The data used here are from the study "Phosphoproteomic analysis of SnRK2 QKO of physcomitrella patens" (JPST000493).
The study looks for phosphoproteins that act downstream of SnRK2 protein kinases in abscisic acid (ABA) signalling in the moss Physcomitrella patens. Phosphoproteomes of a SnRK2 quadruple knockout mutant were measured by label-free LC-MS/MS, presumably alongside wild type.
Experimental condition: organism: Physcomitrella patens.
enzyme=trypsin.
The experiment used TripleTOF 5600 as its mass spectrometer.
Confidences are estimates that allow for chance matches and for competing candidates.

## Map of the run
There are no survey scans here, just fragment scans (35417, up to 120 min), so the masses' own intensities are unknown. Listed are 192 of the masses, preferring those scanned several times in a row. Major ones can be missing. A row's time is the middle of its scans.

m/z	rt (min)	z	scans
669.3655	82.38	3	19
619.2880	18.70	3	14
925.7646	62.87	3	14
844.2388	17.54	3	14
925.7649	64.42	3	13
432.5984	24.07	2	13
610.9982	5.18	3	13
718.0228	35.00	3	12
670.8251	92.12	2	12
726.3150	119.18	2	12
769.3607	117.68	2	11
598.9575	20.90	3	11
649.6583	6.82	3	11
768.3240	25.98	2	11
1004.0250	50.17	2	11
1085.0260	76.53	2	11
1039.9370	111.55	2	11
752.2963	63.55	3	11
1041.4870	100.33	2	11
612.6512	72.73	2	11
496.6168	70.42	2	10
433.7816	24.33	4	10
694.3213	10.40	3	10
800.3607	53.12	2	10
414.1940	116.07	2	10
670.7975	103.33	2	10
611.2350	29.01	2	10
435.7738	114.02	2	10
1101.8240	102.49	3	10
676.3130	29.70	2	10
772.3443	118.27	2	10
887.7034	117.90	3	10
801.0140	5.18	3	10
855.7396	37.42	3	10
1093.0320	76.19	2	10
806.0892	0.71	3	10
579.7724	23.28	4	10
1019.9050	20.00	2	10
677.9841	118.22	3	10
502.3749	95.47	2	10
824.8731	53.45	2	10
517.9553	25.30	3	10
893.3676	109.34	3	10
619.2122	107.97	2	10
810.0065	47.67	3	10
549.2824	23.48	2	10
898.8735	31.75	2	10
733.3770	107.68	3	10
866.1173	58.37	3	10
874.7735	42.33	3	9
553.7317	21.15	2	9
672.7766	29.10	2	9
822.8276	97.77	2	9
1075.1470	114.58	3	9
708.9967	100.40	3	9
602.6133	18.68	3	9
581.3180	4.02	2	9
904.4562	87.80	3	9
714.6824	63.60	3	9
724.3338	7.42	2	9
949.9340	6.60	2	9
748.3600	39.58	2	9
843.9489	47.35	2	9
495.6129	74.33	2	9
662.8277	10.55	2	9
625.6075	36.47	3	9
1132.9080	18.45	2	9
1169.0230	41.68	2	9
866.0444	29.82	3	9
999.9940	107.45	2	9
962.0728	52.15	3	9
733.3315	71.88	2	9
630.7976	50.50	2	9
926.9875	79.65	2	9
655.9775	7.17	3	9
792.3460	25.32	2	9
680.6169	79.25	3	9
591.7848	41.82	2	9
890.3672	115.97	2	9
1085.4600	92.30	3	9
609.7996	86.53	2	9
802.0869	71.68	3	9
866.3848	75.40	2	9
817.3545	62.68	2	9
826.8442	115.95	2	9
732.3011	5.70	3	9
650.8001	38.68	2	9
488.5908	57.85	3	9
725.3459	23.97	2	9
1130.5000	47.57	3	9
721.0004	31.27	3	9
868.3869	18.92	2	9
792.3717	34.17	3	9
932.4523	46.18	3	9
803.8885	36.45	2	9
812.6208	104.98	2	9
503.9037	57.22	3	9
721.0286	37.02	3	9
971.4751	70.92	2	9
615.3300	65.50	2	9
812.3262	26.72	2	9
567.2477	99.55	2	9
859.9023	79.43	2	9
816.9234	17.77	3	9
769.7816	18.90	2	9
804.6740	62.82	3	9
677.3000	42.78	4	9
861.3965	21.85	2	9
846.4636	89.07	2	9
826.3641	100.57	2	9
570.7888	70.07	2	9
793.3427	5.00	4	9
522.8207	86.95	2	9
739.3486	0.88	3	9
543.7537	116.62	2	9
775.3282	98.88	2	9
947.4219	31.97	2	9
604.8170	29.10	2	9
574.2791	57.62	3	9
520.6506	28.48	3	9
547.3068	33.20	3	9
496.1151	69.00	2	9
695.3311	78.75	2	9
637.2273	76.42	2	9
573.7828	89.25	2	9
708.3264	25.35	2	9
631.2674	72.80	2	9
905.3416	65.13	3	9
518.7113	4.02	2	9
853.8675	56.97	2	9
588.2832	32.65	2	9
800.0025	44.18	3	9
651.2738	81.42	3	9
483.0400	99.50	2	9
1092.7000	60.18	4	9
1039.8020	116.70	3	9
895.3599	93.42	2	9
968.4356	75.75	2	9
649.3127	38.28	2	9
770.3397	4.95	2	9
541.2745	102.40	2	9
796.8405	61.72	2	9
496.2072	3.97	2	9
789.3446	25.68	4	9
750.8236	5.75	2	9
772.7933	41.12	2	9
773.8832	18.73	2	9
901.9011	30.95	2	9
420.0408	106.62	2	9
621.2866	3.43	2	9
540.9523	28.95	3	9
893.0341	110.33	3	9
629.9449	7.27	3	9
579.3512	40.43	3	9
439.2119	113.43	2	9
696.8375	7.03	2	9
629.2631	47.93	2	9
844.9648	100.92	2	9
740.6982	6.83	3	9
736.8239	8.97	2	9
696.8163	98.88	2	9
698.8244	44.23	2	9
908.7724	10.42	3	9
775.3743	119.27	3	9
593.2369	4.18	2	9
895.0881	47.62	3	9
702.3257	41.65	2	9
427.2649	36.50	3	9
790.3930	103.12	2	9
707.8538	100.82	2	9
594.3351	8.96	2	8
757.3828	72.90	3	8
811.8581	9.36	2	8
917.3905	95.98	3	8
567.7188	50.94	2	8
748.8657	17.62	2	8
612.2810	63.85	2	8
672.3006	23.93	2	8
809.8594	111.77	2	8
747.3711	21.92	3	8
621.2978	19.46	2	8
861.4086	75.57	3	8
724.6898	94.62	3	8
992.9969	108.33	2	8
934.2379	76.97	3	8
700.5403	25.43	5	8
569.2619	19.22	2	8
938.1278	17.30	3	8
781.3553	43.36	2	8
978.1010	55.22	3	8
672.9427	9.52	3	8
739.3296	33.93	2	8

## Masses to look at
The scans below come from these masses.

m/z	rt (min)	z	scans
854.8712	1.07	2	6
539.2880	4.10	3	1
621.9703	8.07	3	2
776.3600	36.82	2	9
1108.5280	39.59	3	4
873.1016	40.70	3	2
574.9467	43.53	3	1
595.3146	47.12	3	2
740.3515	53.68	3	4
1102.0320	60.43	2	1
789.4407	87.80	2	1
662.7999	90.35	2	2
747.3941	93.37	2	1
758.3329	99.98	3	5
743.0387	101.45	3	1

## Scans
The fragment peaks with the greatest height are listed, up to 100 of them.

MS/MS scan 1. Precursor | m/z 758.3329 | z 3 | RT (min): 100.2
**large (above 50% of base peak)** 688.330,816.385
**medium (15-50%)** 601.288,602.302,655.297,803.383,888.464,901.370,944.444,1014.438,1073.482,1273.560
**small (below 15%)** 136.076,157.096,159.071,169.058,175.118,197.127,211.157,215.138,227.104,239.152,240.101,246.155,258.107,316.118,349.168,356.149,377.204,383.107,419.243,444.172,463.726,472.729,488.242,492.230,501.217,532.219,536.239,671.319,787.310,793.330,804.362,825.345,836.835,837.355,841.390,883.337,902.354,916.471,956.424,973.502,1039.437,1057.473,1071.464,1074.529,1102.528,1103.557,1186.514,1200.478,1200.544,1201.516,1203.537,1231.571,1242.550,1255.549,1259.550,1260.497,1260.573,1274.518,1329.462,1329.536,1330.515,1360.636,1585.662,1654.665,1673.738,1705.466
Peak assignments: {"136.076": "imm. Y", "175.118": "y1", "227.104": "PE internal", "239.152": "b2-NH3", "246.155": "y2", "258.107": "EQ internal", "419.243": "b3", "444.172": "GEEQ internal", "463.726": "y9-H2O++", "472.729": "y9++", "536.239": "b9++", "601.288": "y5", "602.302": "b5-H3PO4", "688.330": "y6", "787.310": "b6", "793.330": "b14++", "803.383": "b7-H3PO4", "816.385": "y8", "883.337": "b7-H2O", "901.370": "b7", "916.471": "b8-H3PO4", "944.444": "y9", "973.502": "b9-H3PO4", "1014.438": "b8", "1071.464": "b9", "1073.482": "y10", "1102.528": "b10-H3PO4", "1231.571": "b11-H3PO4", "1259.550": "y12", "1329.536": "b11", "1585.662": "b14", "1654.665": "b15-H2O"}
Interpretation: RVYS(+79.97)NSNLGEEQGASPEEAR (95%)

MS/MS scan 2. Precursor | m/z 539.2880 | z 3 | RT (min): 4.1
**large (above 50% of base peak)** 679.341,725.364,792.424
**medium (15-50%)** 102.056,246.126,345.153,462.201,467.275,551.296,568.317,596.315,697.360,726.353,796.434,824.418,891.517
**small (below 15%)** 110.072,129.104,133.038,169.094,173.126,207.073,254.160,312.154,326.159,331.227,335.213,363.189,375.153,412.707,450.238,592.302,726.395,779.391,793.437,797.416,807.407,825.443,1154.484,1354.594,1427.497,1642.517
Peak assignments: {"102.056": "imm. E", "254.160": "b2", "335.213": "b3-H2O", "363.189": "b6++", "450.238": "b4-NH3", "462.201": "ISTC(+57.02) internal", "467.275": "b4", "568.317": "a5", "592.302": "y5", "596.315": "b5", "679.341": "y6", "697.360": "a6", "725.364": "b6", "792.424": "y7", "807.407": "b7-NH3", "824.418": "b7"}
Interpretation: RPVNEEVISTC(+57.02)LAK (99%)

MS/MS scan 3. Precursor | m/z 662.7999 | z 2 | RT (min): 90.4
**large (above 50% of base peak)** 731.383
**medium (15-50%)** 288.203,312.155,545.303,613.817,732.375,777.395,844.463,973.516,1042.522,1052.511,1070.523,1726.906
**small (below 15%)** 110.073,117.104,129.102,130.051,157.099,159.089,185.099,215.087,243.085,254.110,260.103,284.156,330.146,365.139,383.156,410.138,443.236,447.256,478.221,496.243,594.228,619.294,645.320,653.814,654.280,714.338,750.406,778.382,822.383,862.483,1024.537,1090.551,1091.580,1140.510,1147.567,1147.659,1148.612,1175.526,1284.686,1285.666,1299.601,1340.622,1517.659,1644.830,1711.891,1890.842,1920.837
Peak assignments: {"157.099": "a2", "159.089": "imm. W", "254.110": "b3-H3PO4", "288.203": "y2", "383.156": "b4-H3PO4", "496.243": "b5-H3PO4", "545.303": "y4", "594.228": "b5", "613.817": "prec-H3PO4++", "619.294": "y9++", "654.280": "prec-NH3++", "731.383": "y5", "844.463": "y6", "973.516": "y7", "1042.522": "y8-H3PO4", "1052.511": "b9-H3PO4", "1140.510": "y8"}
Interpretation: SPS(+79.97)EIWQEIR (99%)

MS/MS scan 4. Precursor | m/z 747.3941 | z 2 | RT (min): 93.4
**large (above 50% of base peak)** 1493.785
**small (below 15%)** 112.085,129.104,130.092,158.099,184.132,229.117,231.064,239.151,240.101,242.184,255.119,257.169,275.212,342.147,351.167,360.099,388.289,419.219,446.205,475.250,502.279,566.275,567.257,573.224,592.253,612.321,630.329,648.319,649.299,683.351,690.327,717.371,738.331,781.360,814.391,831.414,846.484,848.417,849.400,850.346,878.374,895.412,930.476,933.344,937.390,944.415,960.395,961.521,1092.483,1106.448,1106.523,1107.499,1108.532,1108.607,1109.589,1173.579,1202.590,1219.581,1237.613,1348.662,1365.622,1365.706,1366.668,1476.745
Peak assignments: {"239.151": "b2-H2O", "275.212": "y2", "388.289": "y3", "683.351": "y11++", "846.484": "y7", "848.417": "b7", "961.521": "y8", "1108.607": "y9", "1219.581": "b10", "1237.613": "y10", "1348.662": "y11-NH3", "1365.706": "y11", "1493.785": "prec"}
Interpretation: KQEFDTVEEIKK (90%)

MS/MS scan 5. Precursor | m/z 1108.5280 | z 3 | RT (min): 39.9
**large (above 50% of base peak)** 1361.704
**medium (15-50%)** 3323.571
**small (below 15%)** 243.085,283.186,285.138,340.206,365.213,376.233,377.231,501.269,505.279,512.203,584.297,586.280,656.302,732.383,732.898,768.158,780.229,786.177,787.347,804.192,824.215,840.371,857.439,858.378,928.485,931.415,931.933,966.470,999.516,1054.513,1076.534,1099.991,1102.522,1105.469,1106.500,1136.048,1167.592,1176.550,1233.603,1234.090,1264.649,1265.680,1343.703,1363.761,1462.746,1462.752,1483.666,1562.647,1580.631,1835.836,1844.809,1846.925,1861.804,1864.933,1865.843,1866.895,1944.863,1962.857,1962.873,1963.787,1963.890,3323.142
Peak assignments: {"501.269": "y5", "505.279": "PPPAAA internal", "584.297": "y13++", "787.347": "b8", "840.371": "b9-H2O", "857.439": "y9", "858.378": "b9", "928.485": "y10", "999.516": "y11", "1054.513": "b11", "1102.522": "prec-H2O+++", "1167.592": "y13", "1176.550": "y25-NH3++", "1233.603": "y26++", "1264.649": "y14", "1343.703": "y15-H2O", "1361.704": "y15", "1462.752": "y16", "1562.647": "b16-H2O", "1580.631": "b16", "1844.809": "b19-NH3", "1861.804": "b19", "1944.863": "b20-H2O", "1962.873": "b20", "1963.890": "b20 iso1", "3323.571": "prec"}
Interpretation: VETGPTSDAPVSASNS(+79.97)PLATPPPAAAPSATPDAAK (45%) or VETGPTSDAPVSAS(+79.97)NSPLATPPPAAAPSATPDAAK (25%) or VETGPTSDAPVS(+79.97)ASNSPLATPPPAAAPSATPDAAK (20%)
The peaks do not settle the modification site.

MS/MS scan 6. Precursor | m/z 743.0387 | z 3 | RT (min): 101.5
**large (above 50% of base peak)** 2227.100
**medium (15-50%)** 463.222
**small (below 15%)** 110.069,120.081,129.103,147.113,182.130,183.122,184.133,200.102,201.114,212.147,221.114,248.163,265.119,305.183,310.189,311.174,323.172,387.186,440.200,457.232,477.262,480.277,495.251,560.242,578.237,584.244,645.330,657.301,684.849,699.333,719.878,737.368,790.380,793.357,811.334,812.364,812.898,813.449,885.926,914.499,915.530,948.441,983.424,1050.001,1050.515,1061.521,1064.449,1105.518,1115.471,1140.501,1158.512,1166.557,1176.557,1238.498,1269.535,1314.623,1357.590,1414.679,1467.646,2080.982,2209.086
Peak assignments: {"110.069": "imm. H", "120.081": "imm. F", "129.103": "y1-H2O", "147.113": "y1", "182.130": "b2-H2O", "248.163": "y2", "305.183": "y3", "310.189": "b3-H2O", "311.174": "b3-NH3", "387.186": "DTGI internal", "457.232": "b4", "477.262": "y5", "657.301": "b12++", "699.333": "b13-NH3++", "737.368": "prec-NH3+++", "790.380": "b7", "813.449": "y9", "885.926": "y18++", "914.499": "y10", "948.441": "b9", "1050.001": "y21++", "1061.521": "b10", "1166.557": "y12", "1176.557": "b11", "1414.679": "b13", "2080.982": "b21", "2227.100": "prec"}
Interpretation: KAQEFADTGIDHTAPPATAGTK (99%)

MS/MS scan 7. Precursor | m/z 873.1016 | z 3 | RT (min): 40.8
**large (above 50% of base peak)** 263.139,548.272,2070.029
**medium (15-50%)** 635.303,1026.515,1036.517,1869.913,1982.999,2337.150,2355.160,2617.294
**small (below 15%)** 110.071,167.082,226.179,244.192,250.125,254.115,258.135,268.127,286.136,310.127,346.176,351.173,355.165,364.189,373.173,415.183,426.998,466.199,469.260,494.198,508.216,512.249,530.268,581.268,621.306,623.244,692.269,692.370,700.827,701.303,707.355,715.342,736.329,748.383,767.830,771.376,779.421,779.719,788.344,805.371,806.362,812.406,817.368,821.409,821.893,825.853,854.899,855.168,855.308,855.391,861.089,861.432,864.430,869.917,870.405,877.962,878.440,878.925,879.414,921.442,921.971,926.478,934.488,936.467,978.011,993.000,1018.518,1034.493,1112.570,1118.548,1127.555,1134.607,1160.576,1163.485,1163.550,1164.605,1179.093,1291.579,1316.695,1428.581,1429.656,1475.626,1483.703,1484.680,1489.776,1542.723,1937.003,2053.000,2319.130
Peak assignments: {"110.071": "imm. H", "263.139": "y2", "346.176": "y3-H2O", "364.189": "y3", "373.173": "SPST internal", "494.198": "b5", "508.216": "PSGHE internal", "530.268": "y5-H2O", "548.272": "y5", "623.244": "b6", "635.303": "y6", "736.329": "b7", "748.383": "y7", "771.376": "b14++", "821.893": "b15++", "869.917": "b16-H2O++", "870.405": "b16-NH3++", "878.925": "b16++", "1026.515": "b19-H2O++", "1034.493": "b10", "1118.548": "b21-H2O++", "1127.555": "b21++", "1163.550": "b11", "1291.579": "b12", "1869.913": "b17", "1982.999": "b18", "2053.000": "b19-NH3", "2070.029": "b19", "2337.150": "b22-H2O", "2355.160": "b22", "2617.294": "prec"}
Interpretation: DPSGHEINALEQHITNLLSPSTPF (99%)

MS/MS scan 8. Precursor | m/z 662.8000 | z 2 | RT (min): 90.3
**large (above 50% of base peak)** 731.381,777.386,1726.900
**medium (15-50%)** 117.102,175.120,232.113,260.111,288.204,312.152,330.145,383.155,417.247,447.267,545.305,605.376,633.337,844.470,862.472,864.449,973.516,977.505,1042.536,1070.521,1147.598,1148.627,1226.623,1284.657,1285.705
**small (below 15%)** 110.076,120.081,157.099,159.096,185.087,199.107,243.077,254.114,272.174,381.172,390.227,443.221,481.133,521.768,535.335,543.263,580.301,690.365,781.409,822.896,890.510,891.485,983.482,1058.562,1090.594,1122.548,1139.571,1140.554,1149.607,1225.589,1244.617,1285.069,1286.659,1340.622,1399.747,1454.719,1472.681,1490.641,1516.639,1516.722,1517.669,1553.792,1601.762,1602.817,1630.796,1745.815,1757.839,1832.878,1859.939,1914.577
The same precursor as scan 3 and at about the same time. Shared peaks include that scan's y2, y4, y5, y6 and y7.
Peak assignments: {"157.099": "a2", "175.120": "y1", "254.114": "b3-H3PO4", "288.204": "y2", "383.155": "b4-H3PO4", "417.247": "y3", "481.133": "b4", "521.768": "y8-H3PO4++", "545.305": "y4", "731.381": "y5", "844.470": "y6", "973.516": "y7", "1042.536": "y8-H3PO4"}
Interpretation: SPS(+79.97)EIWQEIR (98%)
Probable co-eluting peptide: VC(+57.02)PTMLHGLDAGEAFIVR (3+, m/z 662.67): y5 605.376, y9 977.505, y10 1090.594, y16 1726.900

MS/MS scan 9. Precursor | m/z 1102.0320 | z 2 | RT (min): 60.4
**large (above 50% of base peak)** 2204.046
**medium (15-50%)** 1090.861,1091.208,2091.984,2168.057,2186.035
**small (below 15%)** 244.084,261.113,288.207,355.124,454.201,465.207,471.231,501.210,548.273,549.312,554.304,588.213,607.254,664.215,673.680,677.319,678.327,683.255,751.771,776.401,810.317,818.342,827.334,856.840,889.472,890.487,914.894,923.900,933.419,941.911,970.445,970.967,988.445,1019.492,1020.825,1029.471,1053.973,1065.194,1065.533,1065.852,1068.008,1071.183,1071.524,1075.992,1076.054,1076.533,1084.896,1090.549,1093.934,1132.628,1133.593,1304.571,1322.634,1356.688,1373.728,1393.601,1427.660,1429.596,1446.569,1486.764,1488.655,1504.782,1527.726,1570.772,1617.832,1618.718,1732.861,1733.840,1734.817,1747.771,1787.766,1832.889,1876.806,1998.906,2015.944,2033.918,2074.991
Peak assignments: {"288.207": "y2", "355.124": "b3-NH3", "454.201": "b4-NH3", "677.319": "y5", "683.255": "b6-H2O", "776.401": "y6", "889.472": "y7", "1029.471": "y17-NH3++", "1356.688": "y11-NH3", "1373.728": "y11", "1427.660": "b12", "1617.832": "y13", "1732.861": "y14", "2074.991": "y17"}
Interpretation: QDQVDDEELLELVEMEIR (90%)

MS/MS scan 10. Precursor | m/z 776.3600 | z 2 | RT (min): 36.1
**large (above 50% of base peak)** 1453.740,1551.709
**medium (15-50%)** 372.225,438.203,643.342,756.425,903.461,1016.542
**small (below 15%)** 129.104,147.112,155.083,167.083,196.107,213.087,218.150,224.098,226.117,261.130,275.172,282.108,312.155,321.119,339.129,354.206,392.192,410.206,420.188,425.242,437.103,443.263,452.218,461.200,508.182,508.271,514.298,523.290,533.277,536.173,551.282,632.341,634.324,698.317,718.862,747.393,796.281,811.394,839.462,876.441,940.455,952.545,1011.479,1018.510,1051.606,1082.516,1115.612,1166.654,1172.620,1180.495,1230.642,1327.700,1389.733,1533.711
Peak assignments: {"129.104": "y1-H2O", "147.112": "y1", "213.087": "PD internal", "218.150": "y2", "226.117": "APG internal", "275.172": "y3", "312.155": "PDV internal", "339.129": "b4-H3PO4", "372.225": "y4", "425.242": "PDVL internal", "437.103": "b4", "438.203": "b5-H3PO4", "443.263": "y5", "508.182": "a5", "514.298": "y6", "536.173": "b5", "551.282": "b6-H3PO4", "643.342": "y7", "698.317": "b7-H3PO4", "756.425": "y8", "811.394": "b8-H3PO4", "839.462": "y9-CH4SO", "903.461": "y9", "952.545": "y10-CH4SO", "1011.479": "b10-H3PO4", "1016.542": "y10", "1082.516": "b11-H3PO4", "1115.612": "y11", "1180.495": "b11", "1230.642": "y12", "1327.700": "y13", "1551.709": "prec"}
Interpretation: GS(+79.97)PDVLM(+15.99)IEAAPGAK (99%)

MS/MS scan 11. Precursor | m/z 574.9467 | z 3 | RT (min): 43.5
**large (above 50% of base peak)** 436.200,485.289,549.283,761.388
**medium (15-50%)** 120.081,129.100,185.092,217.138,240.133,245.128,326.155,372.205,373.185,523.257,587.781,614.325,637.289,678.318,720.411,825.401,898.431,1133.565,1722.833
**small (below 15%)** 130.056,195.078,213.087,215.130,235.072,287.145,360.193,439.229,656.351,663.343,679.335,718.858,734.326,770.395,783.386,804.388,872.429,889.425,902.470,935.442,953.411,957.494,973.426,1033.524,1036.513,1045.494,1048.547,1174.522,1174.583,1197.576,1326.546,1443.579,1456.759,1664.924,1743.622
Peak assignments: {"120.081": "imm. F", "185.092": "a2", "195.078": "b2-H2O", "213.087": "b2", "245.128": "PF internal", "373.185": "PFQ internal", "436.200": "y4", "523.257": "b9++", "549.283": "y5", "587.781": "b10++", "614.325": "y6-CH4SO", "663.343": "y11++", "678.318": "y6", "718.858": "y12-NH3++", "770.395": "b7", "804.388": "y14++", "825.401": "y7", "898.431": "b8", "935.442": "y8-H2O", "1045.494": "b9", "1197.576": "y10", "1722.833": "prec"}
Interpretation: DPGQKPFQFELGM(+15.99)GR (99%)

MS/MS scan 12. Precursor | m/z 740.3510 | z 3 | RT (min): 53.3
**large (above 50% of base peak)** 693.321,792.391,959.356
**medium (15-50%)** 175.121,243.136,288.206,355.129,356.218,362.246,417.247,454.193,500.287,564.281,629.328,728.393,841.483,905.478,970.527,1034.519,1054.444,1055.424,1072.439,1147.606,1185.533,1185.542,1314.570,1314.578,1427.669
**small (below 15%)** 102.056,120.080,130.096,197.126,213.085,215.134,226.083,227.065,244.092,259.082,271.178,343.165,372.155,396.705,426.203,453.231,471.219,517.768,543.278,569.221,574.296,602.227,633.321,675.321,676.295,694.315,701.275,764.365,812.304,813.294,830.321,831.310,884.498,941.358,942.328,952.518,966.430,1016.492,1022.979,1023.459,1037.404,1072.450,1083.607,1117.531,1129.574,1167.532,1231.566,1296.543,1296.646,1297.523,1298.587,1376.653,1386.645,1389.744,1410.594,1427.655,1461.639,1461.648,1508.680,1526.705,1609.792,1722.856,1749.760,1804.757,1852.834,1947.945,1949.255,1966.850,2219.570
Compared with scan 9, this peptide measures about 15.98 Da heavier. Shared peaks include scan 9's b12 and y2. Shifted by that mass: that scan's y6 to 792.391.
Peak assignments: {"102.056": "imm. E", "175.121": "y1", "226.083": "b2-H2O", "227.065": "b2-NH3", "243.136": "EL internal", "244.092": "b2", "271.178": "y2-NH3", "288.206": "y2", "343.165": "DQV internal", "355.129": "b3-NH3", "356.218": "ELL internal", "372.155": "b3", "396.705": "y6++", "417.247": "y3", "454.193": "b4-NH3", "471.219": "b4", "500.287": "y4-CH4SO", "517.768": "y8++", "564.281": "y4", "569.221": "b5-NH3", "574.296": "y9++", "629.328": "y5-CH4SO", "675.321": "y5-H2O", "676.295": "y5-NH3", "693.321": "y5", "701.275": "b6", "728.393": "y6-CH4SO", "792.391": "y6", "812.304": "b7-H2O", "813.294": "b7-NH3", "830.321": "b7", "841.483": "y7-CH4SO", "905.478": "y7", "941.358": "b8-H2O", "942.328": "b8-NH3", "959.356": "b8", "970.527": "y8-CH4SO", "1016.492": "y8-H2O", "1034.519": "y8", "1054.444": "b9-H2O", "1055.424": "b9-NH3", "1072.439": "b9", "1083.607": "y9-CH4SO", "1129.574": "y9-H2O", "1147.606": "y9", "1167.532": "b10-H2O", "1185.533": "b10", "1296.543": "b11-H2O", "1297.523": "b11-NH3", "1314.570": "b11", "1389.744": "y11", "1427.655": "b12", "1526.705": "b13"}
Interpretation: QDQVDDEELLELVEM(+15.99)EIR (99%)

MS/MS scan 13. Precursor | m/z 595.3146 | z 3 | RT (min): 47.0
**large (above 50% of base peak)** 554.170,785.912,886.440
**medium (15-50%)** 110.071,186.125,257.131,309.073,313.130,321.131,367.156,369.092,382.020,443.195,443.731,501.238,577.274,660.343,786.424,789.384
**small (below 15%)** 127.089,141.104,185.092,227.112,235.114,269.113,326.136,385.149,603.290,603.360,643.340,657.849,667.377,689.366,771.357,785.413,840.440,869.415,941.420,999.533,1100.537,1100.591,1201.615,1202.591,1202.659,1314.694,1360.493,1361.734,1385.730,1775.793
Peak assignments: {"110.071": "imm. H", "186.125": "a2", "443.731": "y8++", "657.849": "y12++", "660.343": "y6", "785.413": "b8", "785.912": "y15++", "789.384": "y7", "869.415": "y8-NH3", "886.440": "y8", "999.533": "y9", "1100.591": "y10", "1201.615": "y11", "1314.694": "y12", "1385.730": "y13"}
Interpretation: NVGQAITTLPEGFTAHK (99%)

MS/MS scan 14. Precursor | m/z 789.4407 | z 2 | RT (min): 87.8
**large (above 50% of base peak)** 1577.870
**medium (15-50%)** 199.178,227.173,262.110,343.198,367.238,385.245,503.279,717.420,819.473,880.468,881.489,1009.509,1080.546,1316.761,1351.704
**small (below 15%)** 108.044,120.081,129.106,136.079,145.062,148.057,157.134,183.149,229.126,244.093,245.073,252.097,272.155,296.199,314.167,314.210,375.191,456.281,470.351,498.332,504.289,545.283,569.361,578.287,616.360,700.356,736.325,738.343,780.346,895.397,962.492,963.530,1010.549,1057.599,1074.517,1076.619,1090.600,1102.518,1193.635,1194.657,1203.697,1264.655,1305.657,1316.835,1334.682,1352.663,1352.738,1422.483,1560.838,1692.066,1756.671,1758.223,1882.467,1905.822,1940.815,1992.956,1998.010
Peak assignments: {"199.178": "a2", "227.173": "b2", "244.093": "y2-H2O", "245.073": "y2-NH3", "296.199": "b3-H2O", "314.167": "IAE internal", "314.210": "b3", "343.198": "SAIA internal", "367.238": "b4-H2O", "375.191": "y3", "385.245": "b4", "498.332": "b5", "503.279": "y4", "569.361": "b6", "616.360": "y5", "717.420": "y6", "880.468": "y7", "1009.509": "y8", "1057.599": "b10-H2O", "1080.546": "y9", "1193.635": "y10", "1203.697": "b11", "1264.655": "y11", "1316.761": "b12", "1334.682": "y12-NH3", "1351.704": "y12", "1577.870": "prec"}
Interpretation: IISAIAEYTIKINE (99%)

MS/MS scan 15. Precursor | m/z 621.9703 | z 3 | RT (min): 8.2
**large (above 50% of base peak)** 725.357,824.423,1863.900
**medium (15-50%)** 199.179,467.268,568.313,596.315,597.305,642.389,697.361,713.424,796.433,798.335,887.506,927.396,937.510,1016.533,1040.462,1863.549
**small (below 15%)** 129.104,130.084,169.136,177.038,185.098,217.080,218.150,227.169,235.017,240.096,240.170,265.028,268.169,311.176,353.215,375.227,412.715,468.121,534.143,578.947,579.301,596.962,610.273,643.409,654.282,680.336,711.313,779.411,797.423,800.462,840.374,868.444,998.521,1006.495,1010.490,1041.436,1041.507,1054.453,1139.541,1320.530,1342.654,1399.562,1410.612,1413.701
Relative to scan 2, the neutral mass is about 248.05 Da heavier. Shared peaks include that scan's b4, b5, b6 and b7. Shifted by that mass: scan 2's y6 to 927.396, y7 to 1040.462.
Peak assignments: {"130.084": "y1-NH3", "218.150": "y2", "412.715": "b7++", "467.268": "b4", "596.315": "b5", "697.361": "a6", "725.357": "b6", "796.433": "a7", "824.423": "b7", "840.374": "y5", "927.396": "y6", "937.510": "b8", "1040.462": "y7", "1139.541": "y8", "1863.900": "prec"}
Interpretation: RPVNEEVISTC(+305.07)LAK (85%)

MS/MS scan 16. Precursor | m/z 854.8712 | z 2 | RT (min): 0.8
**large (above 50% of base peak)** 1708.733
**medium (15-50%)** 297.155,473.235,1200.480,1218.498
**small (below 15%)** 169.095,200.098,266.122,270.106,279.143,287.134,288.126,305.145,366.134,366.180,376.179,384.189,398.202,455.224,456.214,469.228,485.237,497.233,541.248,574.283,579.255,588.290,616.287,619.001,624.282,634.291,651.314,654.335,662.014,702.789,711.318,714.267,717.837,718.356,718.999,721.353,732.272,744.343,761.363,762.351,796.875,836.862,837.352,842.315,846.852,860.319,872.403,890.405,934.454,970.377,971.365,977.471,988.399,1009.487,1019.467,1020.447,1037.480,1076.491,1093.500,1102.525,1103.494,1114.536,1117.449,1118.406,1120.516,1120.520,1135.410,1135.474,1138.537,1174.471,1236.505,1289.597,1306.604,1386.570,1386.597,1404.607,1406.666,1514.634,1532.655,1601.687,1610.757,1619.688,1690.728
Peak assignments: {"287.134": "y3-H2O", "297.155": "PAQ internal", "305.145": "y3", "376.179": "y4", "384.189": "PAQS internal", "398.202": "TPAQ internal", "455.224": "y5-H2O", "456.214": "y5-NH3", "473.235": "y5", "497.233": "b5-H3PO4", "541.248": "HQQF internal", "574.283": "y6", "634.291": "b6-H3PO4", "714.267": "b6-H2O", "717.837": "b13-H3PO4++", "721.353": "y7", "732.272": "b6", "761.363": "b14-H3PO4++", "762.351": "b7-H3PO4", "842.315": "b7-H2O", "890.405": "b8-H3PO4", "970.377": "b8-H2O", "971.365": "b8-NH3", "977.471": "y9", "988.399": "b8", "1037.480": "b9-H3PO4", "1114.536": "y10", "1117.449": "b9-H2O", "1138.537": "b10-H3PO4", "1218.498": "b10-H2O", "1236.505": "b10", "1386.597": "b12-H2O", "1404.607": "b12", "1514.634": "b13-H2O", "1532.655": "b13", "1601.687": "b14-H2O", "1619.688": "b14", "1708.733": "prec"}
Interpretation: EGS(+79.97)QLHQQFTPAQSA (99%)

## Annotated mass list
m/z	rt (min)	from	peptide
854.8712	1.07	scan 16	EGS(+79.97)QLHQQFTPAQSA
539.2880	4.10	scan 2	RPVNEEVISTC(+57.02)LAK
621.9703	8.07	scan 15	RPVNEEVISTC(+305.07)LAK
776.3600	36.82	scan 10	GS(+79.97)PDVLM(+15.99)IEAAPGAK
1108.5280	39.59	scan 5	VETGPTSDAPVSASNS(+79.97)PLATPPPAAAPSATPDAAK (site uncertain)
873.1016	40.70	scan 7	DPSGHEINALEQHITNLLSPSTPF
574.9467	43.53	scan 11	DPGQKPFQFELGM(+15.99)GR
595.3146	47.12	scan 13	NVGQAITTLPEGFTAHK
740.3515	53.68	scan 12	QDQVDDEELLELVEM(+15.99)EIR
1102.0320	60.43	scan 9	QDQVDDEELLELVEMEIR
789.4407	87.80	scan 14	IISAIAEYTIKINE
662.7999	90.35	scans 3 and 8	SPS(+79.97)EIWQEIR
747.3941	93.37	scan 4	KQEFDTVEEIKK
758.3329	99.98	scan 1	RVYS(+79.97)NSNLGEEQGASPEEAR
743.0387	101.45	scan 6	KAQEFADTGIDHTAPPATAGTK